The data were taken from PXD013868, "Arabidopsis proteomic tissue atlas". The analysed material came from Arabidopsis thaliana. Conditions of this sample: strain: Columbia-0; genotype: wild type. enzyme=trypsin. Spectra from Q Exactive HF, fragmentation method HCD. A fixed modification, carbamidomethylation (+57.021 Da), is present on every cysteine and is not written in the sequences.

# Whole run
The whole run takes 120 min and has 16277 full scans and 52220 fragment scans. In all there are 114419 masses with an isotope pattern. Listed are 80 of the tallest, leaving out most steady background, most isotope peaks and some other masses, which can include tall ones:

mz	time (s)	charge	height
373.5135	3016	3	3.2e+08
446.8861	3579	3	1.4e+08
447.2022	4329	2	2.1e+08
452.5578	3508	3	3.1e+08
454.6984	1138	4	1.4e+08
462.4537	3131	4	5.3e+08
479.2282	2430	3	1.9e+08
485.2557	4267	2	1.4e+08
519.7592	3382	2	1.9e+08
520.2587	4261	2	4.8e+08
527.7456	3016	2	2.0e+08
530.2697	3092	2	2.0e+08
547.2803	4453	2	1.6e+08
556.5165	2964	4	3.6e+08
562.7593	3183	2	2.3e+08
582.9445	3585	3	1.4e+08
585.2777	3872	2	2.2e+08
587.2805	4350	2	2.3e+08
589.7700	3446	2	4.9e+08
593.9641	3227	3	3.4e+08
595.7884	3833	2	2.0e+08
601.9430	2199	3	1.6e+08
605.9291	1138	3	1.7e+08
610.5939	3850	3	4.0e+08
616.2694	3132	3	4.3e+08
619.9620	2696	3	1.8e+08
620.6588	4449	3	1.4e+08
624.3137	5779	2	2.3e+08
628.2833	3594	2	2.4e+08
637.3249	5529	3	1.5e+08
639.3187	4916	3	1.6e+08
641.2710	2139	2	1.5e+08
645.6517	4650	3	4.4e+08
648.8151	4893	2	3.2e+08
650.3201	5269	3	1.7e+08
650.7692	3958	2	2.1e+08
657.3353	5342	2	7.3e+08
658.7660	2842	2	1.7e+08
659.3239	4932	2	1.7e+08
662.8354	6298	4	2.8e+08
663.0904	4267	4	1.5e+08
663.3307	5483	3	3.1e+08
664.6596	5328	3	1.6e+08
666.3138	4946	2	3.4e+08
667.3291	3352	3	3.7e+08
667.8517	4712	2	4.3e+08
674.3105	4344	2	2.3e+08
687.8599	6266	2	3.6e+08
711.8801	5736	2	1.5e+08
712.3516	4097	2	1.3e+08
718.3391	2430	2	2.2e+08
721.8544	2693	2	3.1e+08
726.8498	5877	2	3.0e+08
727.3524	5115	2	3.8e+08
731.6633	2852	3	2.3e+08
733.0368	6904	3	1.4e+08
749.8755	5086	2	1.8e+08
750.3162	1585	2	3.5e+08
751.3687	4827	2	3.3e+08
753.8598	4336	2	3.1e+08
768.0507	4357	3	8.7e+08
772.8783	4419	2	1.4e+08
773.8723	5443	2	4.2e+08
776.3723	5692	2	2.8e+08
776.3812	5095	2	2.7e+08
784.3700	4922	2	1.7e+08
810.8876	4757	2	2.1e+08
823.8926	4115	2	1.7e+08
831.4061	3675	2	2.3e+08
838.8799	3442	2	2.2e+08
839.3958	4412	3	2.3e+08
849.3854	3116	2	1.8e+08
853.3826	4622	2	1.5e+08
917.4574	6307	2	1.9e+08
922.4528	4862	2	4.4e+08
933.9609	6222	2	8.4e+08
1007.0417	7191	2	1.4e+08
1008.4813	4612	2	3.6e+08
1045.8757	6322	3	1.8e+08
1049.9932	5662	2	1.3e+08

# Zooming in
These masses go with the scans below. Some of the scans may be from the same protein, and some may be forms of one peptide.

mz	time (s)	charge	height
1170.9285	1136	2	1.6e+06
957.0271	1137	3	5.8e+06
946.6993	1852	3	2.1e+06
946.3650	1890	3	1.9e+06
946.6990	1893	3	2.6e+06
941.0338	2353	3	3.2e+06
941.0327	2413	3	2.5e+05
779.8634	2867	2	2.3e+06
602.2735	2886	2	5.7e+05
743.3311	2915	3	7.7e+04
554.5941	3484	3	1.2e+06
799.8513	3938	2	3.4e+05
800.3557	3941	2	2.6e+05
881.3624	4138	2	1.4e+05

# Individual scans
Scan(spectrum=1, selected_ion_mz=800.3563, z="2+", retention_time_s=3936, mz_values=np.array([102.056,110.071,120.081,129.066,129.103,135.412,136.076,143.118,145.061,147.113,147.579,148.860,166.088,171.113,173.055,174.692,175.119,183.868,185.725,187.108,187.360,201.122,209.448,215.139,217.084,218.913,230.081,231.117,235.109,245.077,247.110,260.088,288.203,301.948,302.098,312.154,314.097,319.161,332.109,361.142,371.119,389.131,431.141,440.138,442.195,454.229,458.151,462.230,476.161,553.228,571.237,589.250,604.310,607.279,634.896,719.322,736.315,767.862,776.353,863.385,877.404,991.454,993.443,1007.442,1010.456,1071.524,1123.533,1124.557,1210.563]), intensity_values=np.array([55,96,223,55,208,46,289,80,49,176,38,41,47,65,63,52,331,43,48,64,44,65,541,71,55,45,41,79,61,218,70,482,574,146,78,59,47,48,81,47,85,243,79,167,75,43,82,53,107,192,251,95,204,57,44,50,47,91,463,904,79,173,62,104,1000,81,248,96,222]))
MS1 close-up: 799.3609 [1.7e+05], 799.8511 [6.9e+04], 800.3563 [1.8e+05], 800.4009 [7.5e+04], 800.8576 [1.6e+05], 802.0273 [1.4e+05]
Fragment annotation:
| m/z | ion |
|---|---|
| 175.119 | y(1) |
| 288.203 | y(2) |
| 604.310 | y(5) |
| 719.322 | y(6) |
| 776.353 | y(7) |
| 863.385 | y(8) |
| 1010.456 | y(9) |
| 1123.533 | y(10) |
| 1210.563 | y(11) |
| 145.061 | b(2) |
| 260.088 | b(3) |
| 389.131 | b(4) |
| 476.161 | b(5) |
| 589.250 | b(6) |
| 736.315 | b(7) |
| 371.119 | b(4)-H2O |
| 458.151 | b(5)-H2O |
| 571.237 | b(6)-H2O |
| 173.055 | internal GD |
| 201.122 | internal SL |
| 217.084 | internal ES |
| 235.109 | internal FS |
| 245.077 | internal DE |
| 302.098 | internal GDE |
| 314.097 | internal DES-H2O |
| 332.109 | internal DES |
| 102.056 | imm. E |
| 120.081 | imm. F |
Call: SGDESLFSGDNSDIR as its M+1 isotope (99%)
Protein: UNE1 (At1g29300, A0A178WMX1)

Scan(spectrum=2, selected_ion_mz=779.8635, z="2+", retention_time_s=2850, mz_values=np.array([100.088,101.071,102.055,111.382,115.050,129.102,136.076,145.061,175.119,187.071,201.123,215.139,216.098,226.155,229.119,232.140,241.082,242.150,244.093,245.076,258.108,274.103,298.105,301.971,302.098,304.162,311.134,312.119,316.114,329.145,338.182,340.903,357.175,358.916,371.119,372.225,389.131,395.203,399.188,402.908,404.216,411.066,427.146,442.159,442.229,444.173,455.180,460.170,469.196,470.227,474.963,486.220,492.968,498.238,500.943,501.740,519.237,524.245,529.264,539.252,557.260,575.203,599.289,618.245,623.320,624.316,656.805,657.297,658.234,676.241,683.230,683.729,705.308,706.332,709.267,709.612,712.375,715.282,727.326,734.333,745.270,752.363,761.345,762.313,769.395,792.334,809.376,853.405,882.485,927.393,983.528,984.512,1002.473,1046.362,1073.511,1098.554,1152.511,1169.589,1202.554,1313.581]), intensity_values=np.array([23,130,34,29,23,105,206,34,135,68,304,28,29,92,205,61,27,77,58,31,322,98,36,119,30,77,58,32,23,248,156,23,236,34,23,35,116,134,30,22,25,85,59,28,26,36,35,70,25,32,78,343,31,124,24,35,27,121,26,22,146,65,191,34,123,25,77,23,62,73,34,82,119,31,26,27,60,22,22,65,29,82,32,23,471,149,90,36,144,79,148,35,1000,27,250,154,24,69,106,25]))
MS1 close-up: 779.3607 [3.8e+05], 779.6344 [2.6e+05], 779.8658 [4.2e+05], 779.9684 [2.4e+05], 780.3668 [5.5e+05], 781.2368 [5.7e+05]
Fragment annotation:
| m/z | ion |
|---|---|
| 175.119 | y(1) |
| 304.162 | y(2) |
| 498.238 | y(4) |
| 599.289 | y(5) |
| 712.375 | y(6) |
| 769.395 | y(7) |
| 882.485 | y(8) |
| 983.528 | y(9) |
| 1098.554 | y(10) |
| 1169.589 | y(11) |
| 145.061 | b(2) |
| 274.103 | b(3) |
| 389.131 | b(4) |
| 460.170 | b(5) |
| 676.241 | b(7) |
| 752.363 | y(7)-NH3 |
| 727.326 | y(14)-NH3^2 |
| 371.119 | b(4)-H2O |
| 442.159 | b(5)-H2O |
| 658.234 | b(7)-H2O |
| 298.105 | internal EDA-H2O |
| 302.098 | internal GED |
| 316.114 | internal EDA |
| 102.055 | imm. E |
Call: SGEDADTLGLTGHER as its M+1 isotope (90%)
Protein: Aconitate hydratase 3, mitochondrial (ACO3, Q9SIB9)

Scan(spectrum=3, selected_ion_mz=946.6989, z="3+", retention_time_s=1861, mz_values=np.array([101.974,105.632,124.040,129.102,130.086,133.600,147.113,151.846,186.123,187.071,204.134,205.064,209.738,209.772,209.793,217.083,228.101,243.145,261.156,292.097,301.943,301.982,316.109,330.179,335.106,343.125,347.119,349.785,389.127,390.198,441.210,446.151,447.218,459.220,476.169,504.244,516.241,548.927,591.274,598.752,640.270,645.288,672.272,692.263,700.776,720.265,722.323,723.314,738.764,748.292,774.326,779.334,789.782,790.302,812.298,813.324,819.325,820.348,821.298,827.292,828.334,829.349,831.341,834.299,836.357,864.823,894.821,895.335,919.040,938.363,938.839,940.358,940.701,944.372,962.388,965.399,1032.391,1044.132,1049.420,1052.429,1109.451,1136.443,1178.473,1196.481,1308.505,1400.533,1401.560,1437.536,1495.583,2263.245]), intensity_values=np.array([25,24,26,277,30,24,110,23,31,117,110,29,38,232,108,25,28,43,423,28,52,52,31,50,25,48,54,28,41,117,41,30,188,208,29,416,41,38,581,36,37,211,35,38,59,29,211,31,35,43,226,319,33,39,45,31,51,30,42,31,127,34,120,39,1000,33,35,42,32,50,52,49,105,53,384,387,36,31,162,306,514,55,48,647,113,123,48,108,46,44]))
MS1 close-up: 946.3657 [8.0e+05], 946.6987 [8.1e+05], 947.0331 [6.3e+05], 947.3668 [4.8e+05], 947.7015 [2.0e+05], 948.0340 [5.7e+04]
Fragment annotation:
| m/z | ion |
|---|---|
| 147.113 | y(1) |
| 204.134 | y(2) |
| 261.156 | y(3) |
| 390.198 | y(4) |
| 447.218 | y(5) |
| 504.244 | y(6) |
| 591.274 | y(7) |
| 722.323 | y(8) |
| 779.334 | y(9) |
| 836.357 | y(10) |
| 965.399 | y(11) |
| 1052.429 | y(12) |
| 1109.451 | y(13) |
| 1196.481 | y(14) |
| 598.752 | y(14)^2 |
| 672.272 | y(15)^2 |
| 1400.533 | y(16) |
| 700.776 | y(16)^2 |
| 894.821 | y(20)^2 |
| 938.363 | y(21)^2 |
| 1032.391 | y(23)^2 |
| 243.145 | b(3) |
| 330.179 | b(4) |
| 459.220 | b(5) |
| 516.241 | b(6) |
| 645.288 | b(7) |
| 774.326 | b(8) |
| 831.341 | b(9) |
| 962.388 | b(10) |
| 1049.420 | b(11) |
| 1136.443 | b(12) |
| 1308.505 | b(14) |
| 1437.536 | b(15) |
| 821.298 | b(17)^2 |
| 864.823 | b(18)^2 |
| 129.102 | y(1)-H2O |
| 130.086 | y(1)-NH3 |
| 186.123 | y(2)-H2O |
| 819.325 | y(10)-NH3 |
| 1178.473 | y(14)-H2O |
| 692.263 | y(16)-NH3^2 |
| 441.210 | b(5)-H2O |
| 813.324 | b(9)-H2O |
| 944.372 | b(10)-H2O |
| 812.298 | b(17)-H2O^2 |
| 940.358 | parent-H2O^3 |
| 940.701 | parent-NH3^3 |
| 187.071 | internal EG |
| 205.064 | internal GM[+15.9949] |
| 217.083 | internal SE |
| 292.097 | internal GM[+15.9949]S |
| 347.119 | internal SSGD |
| 389.127 | internal SGDE |
Call: GGKSEGEEGMSSGDEGM[+15.9949]SGSEGGMSGGEGGK as its M+1 isotope (99%)
Protein: Tapetal oleosin GRP-17 (GRP17, Q9LY09)

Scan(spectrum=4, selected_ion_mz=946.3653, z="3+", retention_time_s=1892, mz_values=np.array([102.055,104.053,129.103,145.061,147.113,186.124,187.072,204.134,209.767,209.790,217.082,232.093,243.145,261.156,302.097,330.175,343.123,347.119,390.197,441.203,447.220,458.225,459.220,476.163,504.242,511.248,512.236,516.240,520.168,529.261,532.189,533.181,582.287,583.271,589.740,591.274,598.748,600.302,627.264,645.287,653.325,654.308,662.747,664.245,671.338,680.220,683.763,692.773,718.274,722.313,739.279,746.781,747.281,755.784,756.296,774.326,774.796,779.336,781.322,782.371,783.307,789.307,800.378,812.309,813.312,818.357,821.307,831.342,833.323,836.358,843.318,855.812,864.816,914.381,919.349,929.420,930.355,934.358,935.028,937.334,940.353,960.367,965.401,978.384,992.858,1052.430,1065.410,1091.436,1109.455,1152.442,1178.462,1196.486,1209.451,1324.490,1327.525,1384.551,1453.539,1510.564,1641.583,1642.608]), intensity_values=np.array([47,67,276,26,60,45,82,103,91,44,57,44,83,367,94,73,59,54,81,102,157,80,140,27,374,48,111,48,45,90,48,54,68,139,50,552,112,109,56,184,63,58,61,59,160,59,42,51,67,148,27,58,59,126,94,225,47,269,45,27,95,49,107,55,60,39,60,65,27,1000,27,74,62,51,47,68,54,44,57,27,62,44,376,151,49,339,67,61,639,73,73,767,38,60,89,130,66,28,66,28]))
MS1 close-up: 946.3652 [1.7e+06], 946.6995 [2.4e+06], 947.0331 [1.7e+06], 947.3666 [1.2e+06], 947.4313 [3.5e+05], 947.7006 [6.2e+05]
Fragment annotation:
| m/z | ion |
|---|---|
| 147.113 | y(1) |
| 204.134 | y(2) |
| 261.156 | y(3) |
| 390.197 | y(4) |
| 447.220 | y(5) |
| 504.242 | y(6) |
| 591.274 | y(7) |
| 722.313 | y(8) |
| 779.336 | y(9) |
| 836.358 | y(10) |
| 965.401 | y(11) |
| 1052.430 | y(12) |
| 1109.455 | y(13) |
| 1196.486 | y(14) |
| 598.748 | y(14)^2 |
| 1327.525 | y(15) |
| 1384.551 | y(16) |
| 692.773 | y(16)^2 |
| 843.318 | y(19)^2 |
| 930.355 | y(21)^2 |
| 243.145 | b(3) |
| 330.175 | b(4) |
| 459.220 | b(5) |
| 516.240 | b(6) |
| 645.287 | b(7) |
| 774.326 | b(8) |
| 831.342 | b(9) |
| 978.384 | b(10) |
| 1065.410 | b(11) |
| 1152.442 | b(12) |
| 1209.451 | b(13) |
| 1324.490 | b(14) |
| 662.747 | b(14)^2 |
| 1453.539 | b(15) |
| 1510.564 | b(16) |
| 755.784 | b(16)^2 |
| 1641.583 | b(17) |
| 821.307 | b(17)^2 |
| 864.816 | b(18)^2 |
| 129.103 | y(1)-H2O |
| 186.124 | y(2)-H2O |
| 818.357 | y(10)-H2O |
| 1091.436 | y(13)-H2O |
| 1178.462 | y(14)-H2O |
| 589.740 | y(14)-H2O^2 |
| 683.763 | y(16)-H2O^2 |
| 441.203 | b(5)-H2O |
| 627.264 | b(7)-H2O |
| 914.381 | b(10)-CH4SO |
| 960.367 | b(10)-H2O |
| 718.274 | b(15)-H2O^2 |
| 746.781 | b(16)-H2O^2 |
| 747.281 | b(16)-NH3^2 |
| 812.309 | b(17)-H2O^2 |
| 855.812 | b(18)-H2O^2 |
| 992.858 | b(21)-NH3^2 |
| 940.353 | parent-H2O^3 |
| 145.061 | internal SG |
| 187.072 | internal EG |
| 217.082 | internal SE |
| 232.093 | internal SSG |
| 302.097 | internal GDE |
| 347.119 | internal SSGD |
| 102.055 | imm. E |
| 104.053 | imm. M |
Call: GGKSEGEEGM[+15.9949]SSGDEGMSGSEGGMSGGEGGK (99%)
Protein: Tapetal oleosin GRP-17 (GRP17, Q9LY09)

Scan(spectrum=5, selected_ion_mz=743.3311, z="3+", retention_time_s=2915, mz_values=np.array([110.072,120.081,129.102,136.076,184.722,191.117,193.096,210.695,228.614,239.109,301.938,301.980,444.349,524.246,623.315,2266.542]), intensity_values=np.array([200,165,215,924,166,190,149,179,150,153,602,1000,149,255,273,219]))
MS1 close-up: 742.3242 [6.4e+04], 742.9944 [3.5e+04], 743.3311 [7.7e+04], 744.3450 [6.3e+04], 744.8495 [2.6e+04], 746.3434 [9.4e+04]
Fragment annotation: -
Call: unknown

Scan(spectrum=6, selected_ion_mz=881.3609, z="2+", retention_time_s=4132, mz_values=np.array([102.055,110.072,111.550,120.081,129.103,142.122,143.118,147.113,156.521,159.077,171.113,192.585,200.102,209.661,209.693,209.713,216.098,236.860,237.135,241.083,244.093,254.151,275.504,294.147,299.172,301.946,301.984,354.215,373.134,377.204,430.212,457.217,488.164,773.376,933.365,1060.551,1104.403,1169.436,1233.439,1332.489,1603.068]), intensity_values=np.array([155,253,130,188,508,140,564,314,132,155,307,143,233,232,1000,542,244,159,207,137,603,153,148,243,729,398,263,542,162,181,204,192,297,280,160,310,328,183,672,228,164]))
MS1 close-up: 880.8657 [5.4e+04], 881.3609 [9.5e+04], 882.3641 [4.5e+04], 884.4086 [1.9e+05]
Fragment annotation:
| m/z | ion |
|---|---|
| 147.113 | y(1) |
| 294.147 | y(2) |
| 457.217 | y(3) |
| 1104.403 | y(8) |
| 1233.439 | y(9) |
| 1332.489 | y(10) |
| 171.113 | b(2) |
| 299.172 | b(4) |
| 430.212 | b(5) |
| 129.103 | y(1)-H2O |
| 1169.436 | y(9)-CH4SO |
| 143.118 | a(2) |
| 102.055 | imm. E |
Call: GLAGMVENCEDEYM[+15.9949]K (99%)
Protein: Protease Do-like 9 (DEGP9, Q9FL12)

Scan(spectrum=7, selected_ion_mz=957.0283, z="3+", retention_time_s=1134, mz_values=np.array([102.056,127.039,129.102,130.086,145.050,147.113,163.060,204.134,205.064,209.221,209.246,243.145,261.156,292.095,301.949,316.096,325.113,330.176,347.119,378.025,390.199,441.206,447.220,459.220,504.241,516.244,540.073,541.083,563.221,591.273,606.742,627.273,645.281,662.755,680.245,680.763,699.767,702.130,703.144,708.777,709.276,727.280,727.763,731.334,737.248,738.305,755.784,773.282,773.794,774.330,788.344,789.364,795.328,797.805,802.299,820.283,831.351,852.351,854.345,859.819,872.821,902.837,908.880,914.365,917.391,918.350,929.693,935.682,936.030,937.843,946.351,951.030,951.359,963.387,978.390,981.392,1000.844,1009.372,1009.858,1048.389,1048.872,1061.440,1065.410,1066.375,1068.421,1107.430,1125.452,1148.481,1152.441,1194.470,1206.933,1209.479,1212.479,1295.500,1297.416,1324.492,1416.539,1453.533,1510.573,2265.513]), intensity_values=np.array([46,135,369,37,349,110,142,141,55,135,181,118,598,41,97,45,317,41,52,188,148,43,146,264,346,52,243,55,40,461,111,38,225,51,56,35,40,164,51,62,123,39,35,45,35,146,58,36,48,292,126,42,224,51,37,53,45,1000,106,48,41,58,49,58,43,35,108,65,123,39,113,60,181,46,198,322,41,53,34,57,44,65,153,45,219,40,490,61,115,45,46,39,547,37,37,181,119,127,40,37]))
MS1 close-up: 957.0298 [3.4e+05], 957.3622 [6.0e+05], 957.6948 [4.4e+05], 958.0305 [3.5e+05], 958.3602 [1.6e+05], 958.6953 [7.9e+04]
Compared with scan 4, this peptide measures about 31.99 Da heavier. The peaks in common include scan 4's b(9), y(1), y(2), y(3), y(4), y(5), y(6) and y(7).
Fragment annotation:
| m/z | ion |
|---|---|
| 147.113 | y(1) |
| 204.134 | y(2) |
| 261.156 | y(3) |
| 390.199 | y(4) |
| 447.220 | y(5) |
| 504.241 | y(6) |
| 591.273 | y(7) |
| 738.305 | y(8) |
| 795.328 | y(9) |
| 852.351 | y(10) |
| 981.392 | y(11) |
| 1068.421 | y(12) |
| 1125.452 | y(13) |
| 563.221 | y(13)^2 |
| 1212.479 | y(14) |
| 606.742 | y(14)^2 |
| 1048.389 | y(23)^2 |
| 243.145 | b(3) |
| 330.176 | b(4) |
| 459.220 | b(5) |
| 516.244 | b(6) |
| 645.281 | b(7) |
| 774.330 | b(8) |
| 831.351 | b(9) |
| 872.821 | b(18)^2 |
| 1009.372 | b(21)^2 |
| 1066.375 | b(23)^2 |
| 129.102 | y(1)-H2O |
| 130.086 | y(1)-NH3 |
| 731.334 | y(9)-CH4SO |
| 917.391 | y(11)-CH4SO |
| 963.387 | y(11)-H2O |
| 1107.430 | y(13)-H2O |
| 1148.481 | y(14)-CH4SO |
| 1194.470 | y(14)-H2O |
| 441.206 | b(5)-H2O |
| 627.273 | b(7)-H2O |
| 1000.844 | b(21)-NH3^2 |
| 951.030 | parent-H2O^3 |
| 951.359 | parent-NH3^3 |
| 205.064 | internal GM[+15.9949] |
| 292.095 | internal GM[+15.9949]S |
| 347.119 | internal SSGD |
| 102.056 | imm. E |
Call: GGKSEGEEGMSSGDEGM[+31.9898]SGSEGGM[+15.9949]SGGEGGK (90%)
Protein: Tapetal oleosin GRP-17 (GRP17, Q9LY09)

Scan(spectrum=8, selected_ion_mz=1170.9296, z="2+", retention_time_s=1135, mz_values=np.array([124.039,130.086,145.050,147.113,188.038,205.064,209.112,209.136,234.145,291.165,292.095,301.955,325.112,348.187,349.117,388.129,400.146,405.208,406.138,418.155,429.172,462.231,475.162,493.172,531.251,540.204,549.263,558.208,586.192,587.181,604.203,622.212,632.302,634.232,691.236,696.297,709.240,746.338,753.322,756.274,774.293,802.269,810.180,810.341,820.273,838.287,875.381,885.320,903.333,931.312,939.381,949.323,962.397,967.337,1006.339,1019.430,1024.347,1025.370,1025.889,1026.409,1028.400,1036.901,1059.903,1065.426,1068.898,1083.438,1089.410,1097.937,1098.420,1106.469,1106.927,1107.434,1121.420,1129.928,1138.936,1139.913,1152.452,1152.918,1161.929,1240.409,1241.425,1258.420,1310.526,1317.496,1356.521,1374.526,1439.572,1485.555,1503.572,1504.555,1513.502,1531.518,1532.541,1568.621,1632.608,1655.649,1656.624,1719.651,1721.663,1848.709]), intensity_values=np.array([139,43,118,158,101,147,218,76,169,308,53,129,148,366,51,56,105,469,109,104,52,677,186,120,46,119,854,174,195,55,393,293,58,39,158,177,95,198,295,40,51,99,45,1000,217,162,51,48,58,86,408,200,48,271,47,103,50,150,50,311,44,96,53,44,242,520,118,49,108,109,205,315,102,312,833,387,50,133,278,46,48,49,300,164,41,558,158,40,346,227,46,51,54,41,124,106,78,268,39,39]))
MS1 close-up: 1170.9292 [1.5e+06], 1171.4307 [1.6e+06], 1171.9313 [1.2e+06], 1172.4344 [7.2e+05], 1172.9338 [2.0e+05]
Fragment annotation:
| m/z | ion |
|---|---|
| 147.113 | y(1) |
| 234.145 | y(2) |
| 291.165 | y(3) |
| 348.187 | y(4) |
| 405.208 | y(5) |
| 462.231 | y(6) |
| 549.263 | y(7) |
| 1317.496 | y(15) |
| 1374.526 | y(16) |
| 1503.572 | y(17) |
| 1632.608 | y(18) |
| 1719.651 | y(19) |
| 1025.370 | y(23)^2 |
| 1068.898 | y(24)^2 |
| 205.064 | b(2) |
| 292.095 | b(3) |
| 349.117 | b(4) |
| 406.138 | b(5) |
| 493.172 | b(6) |
| 622.212 | b(7) |
| 709.240 | b(8) |
| 838.287 | b(9) |
| 967.337 | b(10) |
| 1024.347 | b(11) |
| 130.086 | y(1)-NH3 |
| 531.251 | y(7)-H2O |
| 1356.521 | y(16)-H2O |
| 1485.555 | y(17)-H2O |
| 1059.903 | y(24)-H2O^2 |
| 388.129 | b(5)-H2O |
| 429.172 | b(6)-CH4SO |
| 475.162 | b(6)-H2O |
| 604.203 | b(7)-H2O |
| 691.236 | b(8)-H2O |
| 774.293 | b(9)-CH4SO |
| 820.273 | b(9)-H2O |
| 903.333 | b(10)-CH4SO |
| 949.323 | b(10)-H2O |
| 1006.339 | b(11)-H2O |
| 1161.929 | parent-H2O^2 |
Call: GM[+15.9949]SGGSESEEGM[+31.9898]SGSEGGMSGGGGSK (45%); GM[+15.9949]SGGSESEEGMSGSEGGM[+31.9898]SGGGGSK (35%)
Protein: Tapetal oleosin GRP-17 (GRP17, Q9LY09)

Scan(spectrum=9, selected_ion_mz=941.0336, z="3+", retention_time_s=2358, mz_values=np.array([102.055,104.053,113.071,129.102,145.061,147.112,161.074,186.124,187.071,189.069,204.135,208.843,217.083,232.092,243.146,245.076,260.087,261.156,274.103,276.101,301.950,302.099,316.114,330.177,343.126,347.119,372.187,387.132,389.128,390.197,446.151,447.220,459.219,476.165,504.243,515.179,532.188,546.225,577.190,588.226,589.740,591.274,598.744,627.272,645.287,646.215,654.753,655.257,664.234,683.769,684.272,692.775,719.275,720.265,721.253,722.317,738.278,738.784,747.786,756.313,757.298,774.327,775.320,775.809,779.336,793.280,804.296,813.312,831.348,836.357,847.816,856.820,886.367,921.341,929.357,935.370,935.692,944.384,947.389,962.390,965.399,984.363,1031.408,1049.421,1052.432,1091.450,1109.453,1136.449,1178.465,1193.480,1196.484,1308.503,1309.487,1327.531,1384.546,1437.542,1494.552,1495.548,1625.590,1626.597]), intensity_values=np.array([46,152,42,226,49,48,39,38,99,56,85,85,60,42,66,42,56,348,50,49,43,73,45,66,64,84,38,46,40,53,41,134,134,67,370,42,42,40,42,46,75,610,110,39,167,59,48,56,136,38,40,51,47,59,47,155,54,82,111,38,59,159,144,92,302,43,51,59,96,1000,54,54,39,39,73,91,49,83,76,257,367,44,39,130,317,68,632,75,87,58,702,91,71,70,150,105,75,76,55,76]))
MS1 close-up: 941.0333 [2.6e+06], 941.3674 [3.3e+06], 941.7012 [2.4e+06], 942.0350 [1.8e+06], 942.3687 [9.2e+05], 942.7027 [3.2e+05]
Relative to scan 4, the neutral mass is about 16.00 Da lighter. The peaks in common include that scan's y(11), y(12), y(13), y(14), y(14)^2, y(15), y(16) and y(16)^2. Shifted by that mass: scan 4's b(10) to 962.390, b(11) to 1049.421, b(12) to 1136.449, b(13) to 1193.480, b(14) to 1308.503.
Fragment annotation:
| m/z | ion |
|---|---|
| 147.112 | y(1) |
| 204.135 | y(2) |
| 261.156 | y(3) |
| 390.197 | y(4) |
| 447.220 | y(5) |
| 504.243 | y(6) |
| 591.274 | y(7) |
| 722.317 | y(8) |
| 779.336 | y(9) |
| 836.357 | y(10) |
| 965.399 | y(11) |
| 1052.432 | y(12) |
| 1109.453 | y(13) |
| 1196.484 | y(14) |
| 598.744 | y(14)^2 |
| 1327.531 | y(15) |
| 1384.546 | y(16) |
| 692.775 | y(16)^2 |
| 757.298 | y(17)^2 |
| 243.146 | b(3) |
| 330.177 | b(4) |
| 459.219 | b(5) |
| 645.287 | b(7) |
| 774.327 | b(8) |
| 831.348 | b(9) |
| 962.390 | b(10) |
| 1049.421 | b(11) |
| 1136.449 | b(12) |
| 1193.480 | b(13) |
| 1308.503 | b(14) |
| 654.753 | b(14)^2 |
| 1437.542 | b(15) |
| 719.275 | b(15)^2 |
| 1494.552 | b(16) |
| 747.786 | b(16)^2 |
| 1625.590 | b(17) |
| 813.312 | b(17)^2 |
| 856.820 | b(18)^2 |
| 1309.487 | b(29)^2 |
| 129.102 | y(1)-H2O |
| 186.124 | y(2)-H2O |
| 372.187 | y(4)-H2O |
| 947.389 | y(11)-H2O |
| 1091.450 | y(13)-H2O |
| 546.225 | y(13)-H2O^2 |
| 1178.465 | y(14)-H2O |
| 589.740 | y(14)-H2O^2 |
| 655.257 | y(15)-H2O^2 |
| 683.769 | y(16)-H2O^2 |
| 684.272 | y(16)-NH3^2 |
| 921.341 | y(21)-H2O^2 |
| 113.071 | b(3)-H2O^2 |
| 627.272 | b(7)-H2O |
| 756.313 | b(8)-H2O |
| 944.384 | b(10)-H2O |
| 1031.408 | b(11)-H2O |
| 738.784 | b(16)-H2O^2 |
| 804.296 | b(17)-H2O^2 |
| 847.816 | b(18)-H2O^2 |
| 984.363 | b(21)-H2O^2 |
| 145.061 | internal SG |
| 161.074 | internal GM-CO |
| 187.071 | internal EG |
| 189.069 | internal GM |
| 217.083 | internal SE |
| 232.092 | internal SSG |
| 245.076 | internal DE |
| 260.087 | internal SGD |
| 274.103 | internal SEG |
| 276.101 | internal GMS |
| 302.099 | internal GDE |
| 316.114 | internal EGE |
| 347.119 | internal SSGD |
| 389.128 | internal SGDE |
| 102.055 | imm. E |
| 104.053 | imm. M |
| 1495.548 | b(16) iso1 |
| 1626.597 | b(17) iso1 |
Call: GGKSEGEEGMSSGDEGMSGSEGGMSGGEGGK (99%)
Protein: Tapetal oleosin GRP-17 (GRP17, Q9LY09)

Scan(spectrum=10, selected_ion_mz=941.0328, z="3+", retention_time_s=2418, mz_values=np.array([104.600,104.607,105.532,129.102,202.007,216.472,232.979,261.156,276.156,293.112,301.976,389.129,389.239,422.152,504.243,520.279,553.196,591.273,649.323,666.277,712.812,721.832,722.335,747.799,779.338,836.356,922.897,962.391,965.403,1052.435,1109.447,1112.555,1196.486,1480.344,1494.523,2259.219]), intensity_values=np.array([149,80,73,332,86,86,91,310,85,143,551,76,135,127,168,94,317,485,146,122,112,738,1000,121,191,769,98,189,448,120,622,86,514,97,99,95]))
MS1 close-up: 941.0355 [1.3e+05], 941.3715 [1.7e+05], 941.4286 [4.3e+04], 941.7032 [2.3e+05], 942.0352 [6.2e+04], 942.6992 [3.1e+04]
The same precursor as scan 9. Recurring here: that scan's y(6), y(7), y(9), y(10), y(11), y(12), y(13) and y(14).
Fragment annotation:
| m/z | ion |
|---|---|
| 261.156 | y(3) |
| 504.243 | y(6) |
| 591.273 | y(7) |
| 779.338 | y(9) |
| 836.356 | y(10) |
| 965.403 | y(11) |
| 1052.435 | y(12) |
| 1109.447 | y(13) |
| 1196.486 | y(14) |
| 962.391 | b(10) |
| 747.799 | b(16)^2 |
| 129.102 | y(1)-H2O |
| 389.129 | internal SGDE |
Call: GGKSEGEEGMSSGDEGMSGSEGGMSGGEGGK (90%)
Protein: Tapetal oleosin GRP-17 (GRP17, Q9LY09)

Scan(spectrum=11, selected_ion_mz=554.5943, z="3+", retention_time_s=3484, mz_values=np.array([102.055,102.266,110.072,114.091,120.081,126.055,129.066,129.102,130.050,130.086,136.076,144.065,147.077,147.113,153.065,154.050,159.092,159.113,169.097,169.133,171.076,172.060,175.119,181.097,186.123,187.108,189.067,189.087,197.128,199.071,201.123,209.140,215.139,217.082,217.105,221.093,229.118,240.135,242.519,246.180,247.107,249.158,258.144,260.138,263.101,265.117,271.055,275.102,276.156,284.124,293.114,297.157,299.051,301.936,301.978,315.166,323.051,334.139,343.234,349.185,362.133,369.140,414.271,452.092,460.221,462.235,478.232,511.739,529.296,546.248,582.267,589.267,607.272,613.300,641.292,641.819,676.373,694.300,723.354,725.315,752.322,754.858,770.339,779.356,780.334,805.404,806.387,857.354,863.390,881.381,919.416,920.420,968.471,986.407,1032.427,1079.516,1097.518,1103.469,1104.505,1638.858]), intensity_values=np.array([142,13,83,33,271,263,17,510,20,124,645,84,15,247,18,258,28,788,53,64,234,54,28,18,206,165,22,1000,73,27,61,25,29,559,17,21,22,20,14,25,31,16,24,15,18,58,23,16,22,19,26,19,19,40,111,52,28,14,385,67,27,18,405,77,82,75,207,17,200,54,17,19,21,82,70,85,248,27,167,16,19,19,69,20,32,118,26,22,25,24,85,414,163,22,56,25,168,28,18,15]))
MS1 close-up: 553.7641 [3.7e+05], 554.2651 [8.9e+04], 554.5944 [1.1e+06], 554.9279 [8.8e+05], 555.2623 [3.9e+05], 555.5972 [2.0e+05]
Fragment annotation:
| m/z | ion |
|---|---|
| 147.113 | y(1) |
| 246.180 | y(2) |
| 343.234 | y(3) |
| 414.271 | y(4) |
| 529.296 | y(5) |
| 676.373 | y(6) |
| 805.404 | y(7) |
| 968.471 | y(8) |
| 1097.518 | y(9) |
| 613.300 | y(10)^2 |
| 641.819 | y(11)^2 |
| 723.354 | y(12)^2 |
| 217.082 | b(2) |
| 694.300 | b(6) |
| 857.354 | b(7) |
| 986.407 | b(8) |
| 129.102 | y(1)-H2O |
| 130.086 | y(1)-NH3 |
| 1079.516 | y(9)-H2O |
| 779.356 | y(13)-NH3^2 |
| 199.071 | b(2)-H2O |
| 362.133 | b(3)-H2O |
| 189.087 | a(2) |
| 169.097 | internal AP |
| 169.133 | internal PV-CO |
| 186.123 | internal GK |
| 197.128 | internal PV |
| 221.093 | internal YG |
| 240.135 | internal KE-H2O |
| 258.144 | internal KE |
| 263.101 | internal FD |
| 265.117 | internal EY-CO |
| 275.102 | internal EY-H2O |
| 284.124 | internal DAP |
| 293.114 | internal EY |
| 297.157 | internal GKE-H2O |
| 315.166 | internal GKE |
| 334.139 | internal FDA |
| 349.185 | internal YGK |
| 478.232 | internal EYGK |
| 102.055 | imm. E |
| 120.081 | imm. F |
| 136.076 | imm. Y |
Call: SEYGKEYEFDAPVK (99%)
Protein: Protease Do-like 9 (DEGP9, Q9FL12)

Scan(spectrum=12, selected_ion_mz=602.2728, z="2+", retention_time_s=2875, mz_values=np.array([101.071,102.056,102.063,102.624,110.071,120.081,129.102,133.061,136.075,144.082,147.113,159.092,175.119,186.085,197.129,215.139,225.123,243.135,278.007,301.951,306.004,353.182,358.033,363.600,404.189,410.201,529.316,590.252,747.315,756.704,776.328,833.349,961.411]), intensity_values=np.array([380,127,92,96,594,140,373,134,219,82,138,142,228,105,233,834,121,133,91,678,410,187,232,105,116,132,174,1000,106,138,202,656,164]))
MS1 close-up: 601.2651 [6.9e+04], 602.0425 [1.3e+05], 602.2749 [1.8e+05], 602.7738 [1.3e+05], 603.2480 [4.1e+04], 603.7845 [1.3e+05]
Fragment annotation:
| m/z | ion |
|---|---|
| 175.119 | y(1) |
| 404.189 | y(3) |
| 590.252 | y(5) |
| 776.328 | y(6) |
| 833.349 | y(7) |
| 961.411 | y(8) |
| 243.135 | b(2) |
| 225.123 | b(2)-H2O |
| 353.182 | b(3)-H2O |
| 410.201 | b(4)-H2O |
| 102.056 | a(1) |
| 215.139 | a(2) |
| 186.085 | internal QG |
| 101.071 | imm. Q |
| 159.092 | imm. W |
Call: EIQGWGENDR (99%)
Protein: Serine/threonine-protein phosphatase PP1 isozyme 6 (TOPP6, P48486)

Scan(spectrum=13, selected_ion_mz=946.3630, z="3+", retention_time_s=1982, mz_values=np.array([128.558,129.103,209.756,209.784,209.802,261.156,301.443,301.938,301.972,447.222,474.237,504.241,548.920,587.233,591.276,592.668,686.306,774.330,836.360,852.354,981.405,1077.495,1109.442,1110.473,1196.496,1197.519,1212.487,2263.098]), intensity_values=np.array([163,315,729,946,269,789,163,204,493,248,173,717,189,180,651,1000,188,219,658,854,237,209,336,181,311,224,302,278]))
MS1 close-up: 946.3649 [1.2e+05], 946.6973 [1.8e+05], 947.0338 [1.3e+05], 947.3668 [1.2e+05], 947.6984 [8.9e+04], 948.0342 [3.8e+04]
Fragment annotation:
| m/z | ion |
|---|---|
| 261.156 | y(3) |
| 447.222 | y(5) |
| 504.241 | y(6) |
| 591.276 | y(7) |
| 836.360 | y(10) |
| 1109.442 | y(13) |
| 1196.496 | y(14) |
| 774.330 | b(8) |
| 129.103 | y(1)-H2O |
Call: GGKSEGEEGM[+15.9949]SSGDEGMSGSEGGMSGGEGGK (35%); GGKSEGEEGMSSGDEGM[+15.9949]SGSEGGMSGGEGGK (30%); GGKSEGEEGMSSGDEGMSGSEGGM[+15.9949]SGGEGGK (25%)
Protein: Tapetal oleosin GRP-17 (GRP17, Q9LY09)

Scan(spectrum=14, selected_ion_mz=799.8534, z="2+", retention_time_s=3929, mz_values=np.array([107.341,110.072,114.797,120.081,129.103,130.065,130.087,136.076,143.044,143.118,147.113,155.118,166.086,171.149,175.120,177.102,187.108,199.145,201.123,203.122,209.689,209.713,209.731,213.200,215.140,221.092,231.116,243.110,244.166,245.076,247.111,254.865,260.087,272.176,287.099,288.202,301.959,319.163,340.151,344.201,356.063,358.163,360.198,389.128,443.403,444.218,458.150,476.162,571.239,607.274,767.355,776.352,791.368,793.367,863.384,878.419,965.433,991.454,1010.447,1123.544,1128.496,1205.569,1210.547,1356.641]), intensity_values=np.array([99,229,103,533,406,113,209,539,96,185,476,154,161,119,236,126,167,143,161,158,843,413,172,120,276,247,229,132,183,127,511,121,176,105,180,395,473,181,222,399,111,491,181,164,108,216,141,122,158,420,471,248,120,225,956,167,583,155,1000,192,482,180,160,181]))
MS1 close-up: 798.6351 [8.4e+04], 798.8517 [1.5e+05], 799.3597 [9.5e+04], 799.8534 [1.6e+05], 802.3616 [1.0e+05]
Fragment annotation:
| m/z | ion |
|---|---|
| 175.120 | y(1) |
| 288.202 | y(2) |
| 776.352 | y(7) |
| 863.384 | y(8) |
| 1010.447 | y(9) |
| 1123.544 | y(10) |
| 1210.547 | y(11) |
| 260.087 | b(3) |
| 389.128 | b(4) |
| 476.162 | b(5) |
| 458.150 | b(5)-H2O |
| 571.239 | b(6)-H2O |
| 287.099 | internal GDN |
| 120.081 | imm. F |
Call: SGDESLFSGDNSDIR (99%)
Protein: UNE1 (At1g29300, A0A178WMX1)

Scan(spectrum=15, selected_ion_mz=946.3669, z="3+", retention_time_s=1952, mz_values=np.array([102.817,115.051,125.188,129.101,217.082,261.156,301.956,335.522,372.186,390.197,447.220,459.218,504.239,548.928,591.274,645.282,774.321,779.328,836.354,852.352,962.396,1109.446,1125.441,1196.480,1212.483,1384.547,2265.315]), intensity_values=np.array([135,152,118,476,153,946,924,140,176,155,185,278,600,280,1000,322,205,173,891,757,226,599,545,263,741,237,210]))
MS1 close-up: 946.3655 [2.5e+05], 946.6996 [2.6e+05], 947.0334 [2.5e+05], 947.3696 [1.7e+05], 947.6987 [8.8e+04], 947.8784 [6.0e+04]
Fragment annotation:
| m/z | ion |
|---|---|
| 261.156 | y(3) |
| 390.197 | y(4) |
| 447.220 | y(5) |
| 504.239 | y(6) |
| 591.274 | y(7) |
| 779.328 | y(9) |
| 836.354 | y(10) |
| 1109.446 | y(13) |
| 1196.480 | y(14) |
| 115.051 | b(2) |
| 459.218 | b(5) |
| 645.282 | b(7) |
| 774.321 | b(8) |
| 962.396 | b(10) |
| 129.101 | y(1)-H2O |
| 372.186 | y(4)-H2O |
| 217.082 | internal SE |
Call: GGKSEGEEGMSSGDEGM[+15.9949]SGSEGGMSGGEGGK (45%); GGKSEGEEGM[+15.9949]SSGDEGMSGSEGGMSGGEGGK (40%)
Protein: Tapetal oleosin GRP-17 (GRP17, Q9LY09)

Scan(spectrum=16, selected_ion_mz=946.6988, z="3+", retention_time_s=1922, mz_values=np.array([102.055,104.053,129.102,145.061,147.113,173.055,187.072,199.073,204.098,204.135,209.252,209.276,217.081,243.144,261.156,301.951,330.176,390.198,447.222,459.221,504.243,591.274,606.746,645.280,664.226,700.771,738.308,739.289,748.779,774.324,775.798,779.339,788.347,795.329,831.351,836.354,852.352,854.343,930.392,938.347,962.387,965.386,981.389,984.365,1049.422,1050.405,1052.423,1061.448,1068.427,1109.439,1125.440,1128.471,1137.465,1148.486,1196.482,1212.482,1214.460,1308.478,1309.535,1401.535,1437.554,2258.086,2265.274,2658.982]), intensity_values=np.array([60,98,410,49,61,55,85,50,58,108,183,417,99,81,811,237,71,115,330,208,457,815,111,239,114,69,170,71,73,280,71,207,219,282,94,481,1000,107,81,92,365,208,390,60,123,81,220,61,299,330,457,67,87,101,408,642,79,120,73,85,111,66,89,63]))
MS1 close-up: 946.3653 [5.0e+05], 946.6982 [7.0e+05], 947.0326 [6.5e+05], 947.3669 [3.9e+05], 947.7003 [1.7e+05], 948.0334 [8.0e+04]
Fragment annotation:
| m/z | ion |
|---|---|
| 147.113 | y(1) |
| 204.135 | y(2) |
| 261.156 | y(3) |
| 390.198 | y(4) |
| 447.222 | y(5) |
| 504.243 | y(6) |
| 591.274 | y(7) |
| 738.308 | y(8) |
| 795.329 | y(9) |
| 852.352 | y(10) |
| 981.389 | y(11) |
| 1068.427 | y(12) |
| 1125.440 | y(13) |
| 1212.482 | y(14) |
| 606.746 | y(14)^2 |
| 700.771 | y(16)^2 |
| 938.347 | y(21)^2 |
| 243.144 | b(3) |
| 330.176 | b(4) |
| 459.221 | b(5) |
| 645.280 | b(7) |
| 774.324 | b(8) |
| 831.351 | b(9) |
| 962.387 | b(10) |
| 1049.422 | b(11) |
| 1308.478 | b(14) |
| 1437.554 | b(15) |
| 1050.405 | b(23)^2 |
| 129.102 | y(1)-H2O |
| 1061.448 | y(13)-CH4SO |
| 1148.486 | y(14)-CH4SO |
| 984.365 | b(21)-H2O^2 |
| 145.061 | internal SG |
| 173.055 | internal GD |
| 187.072 | internal EG |
| 199.073 | internal SE-H2O |
| 217.081 | internal SE |
| 102.055 | imm. E |
| 104.053 | imm. M |
Call: GGKSEGEEGMSSGDEGMSGSEGGM[+15.9949]SGGEGGK as its M+1 isotope (99%)
Protein: Tapetal oleosin GRP-17 (GRP17, Q9LY09)

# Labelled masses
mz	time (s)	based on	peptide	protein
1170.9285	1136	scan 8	GM[+15.9949]SGGSESEEGM[+31.9898]SGSEGGMSGGGGSK (site uncertain)	GRP17
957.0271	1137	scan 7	GGKSEGEEGMSSGDEGM[+31.9898]SGSEGGM[+15.9949]SGGEGGK	GRP17
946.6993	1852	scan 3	GGKSEGEEGMSSGDEGM[+15.9949]SGSEGGMSGGEGGK as its M+1 isotope	GRP17
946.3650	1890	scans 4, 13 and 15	GGKSEGEEGM[+15.9949]SSGDEGMSGSEGGMSGGEGGK	GRP17
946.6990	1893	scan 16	GGKSEGEEGMSSGDEGMSGSEGGM[+15.9949]SGGEGGK as its M+1 isotope	GRP17
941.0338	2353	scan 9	GGKSEGEEGMSSGDEGMSGSEGGMSGGEGGK	GRP17
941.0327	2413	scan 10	GGKSEGEEGMSSGDEGMSGSEGGMSGGEGGK	GRP17
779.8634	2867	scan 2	SGEDADTLGLTGHER as its M+1 isotope	ACO3
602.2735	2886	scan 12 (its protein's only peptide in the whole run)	EIQGWGENDR	TOPP6 (rests on one peptide)
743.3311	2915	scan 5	unlabelled	-
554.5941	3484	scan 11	SEYGKEYEFDAPVK	DEGP9
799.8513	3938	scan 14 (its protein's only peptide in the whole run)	SGDESLFSGDNSDIR	UNE1 (A0A178WMX1) (rests on one peptide)
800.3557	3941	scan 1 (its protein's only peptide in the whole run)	SGDESLFSGDNSDIR as its M+1 isotope	UNE1 (A0A178WMX1) (rests on one peptide)
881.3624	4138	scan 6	GLAGMVENCEDEYM[+15.9949]K	DEGP9

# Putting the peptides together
- Scans 3, 4, 7, 8, 9, 10, 13, 15 and 16: 2 peptides of Tapetal oleosin GRP-17 (GRP17, Q9LY09). These scans cover residues 212-242 and 259-284 of its 543 residues.
- Scans 6 and 11: 2 peptides of Protease Do-like 9 (DEGP9, Q9FL12). These scans cover residues 469-482 and 535-549 of its 592 residues.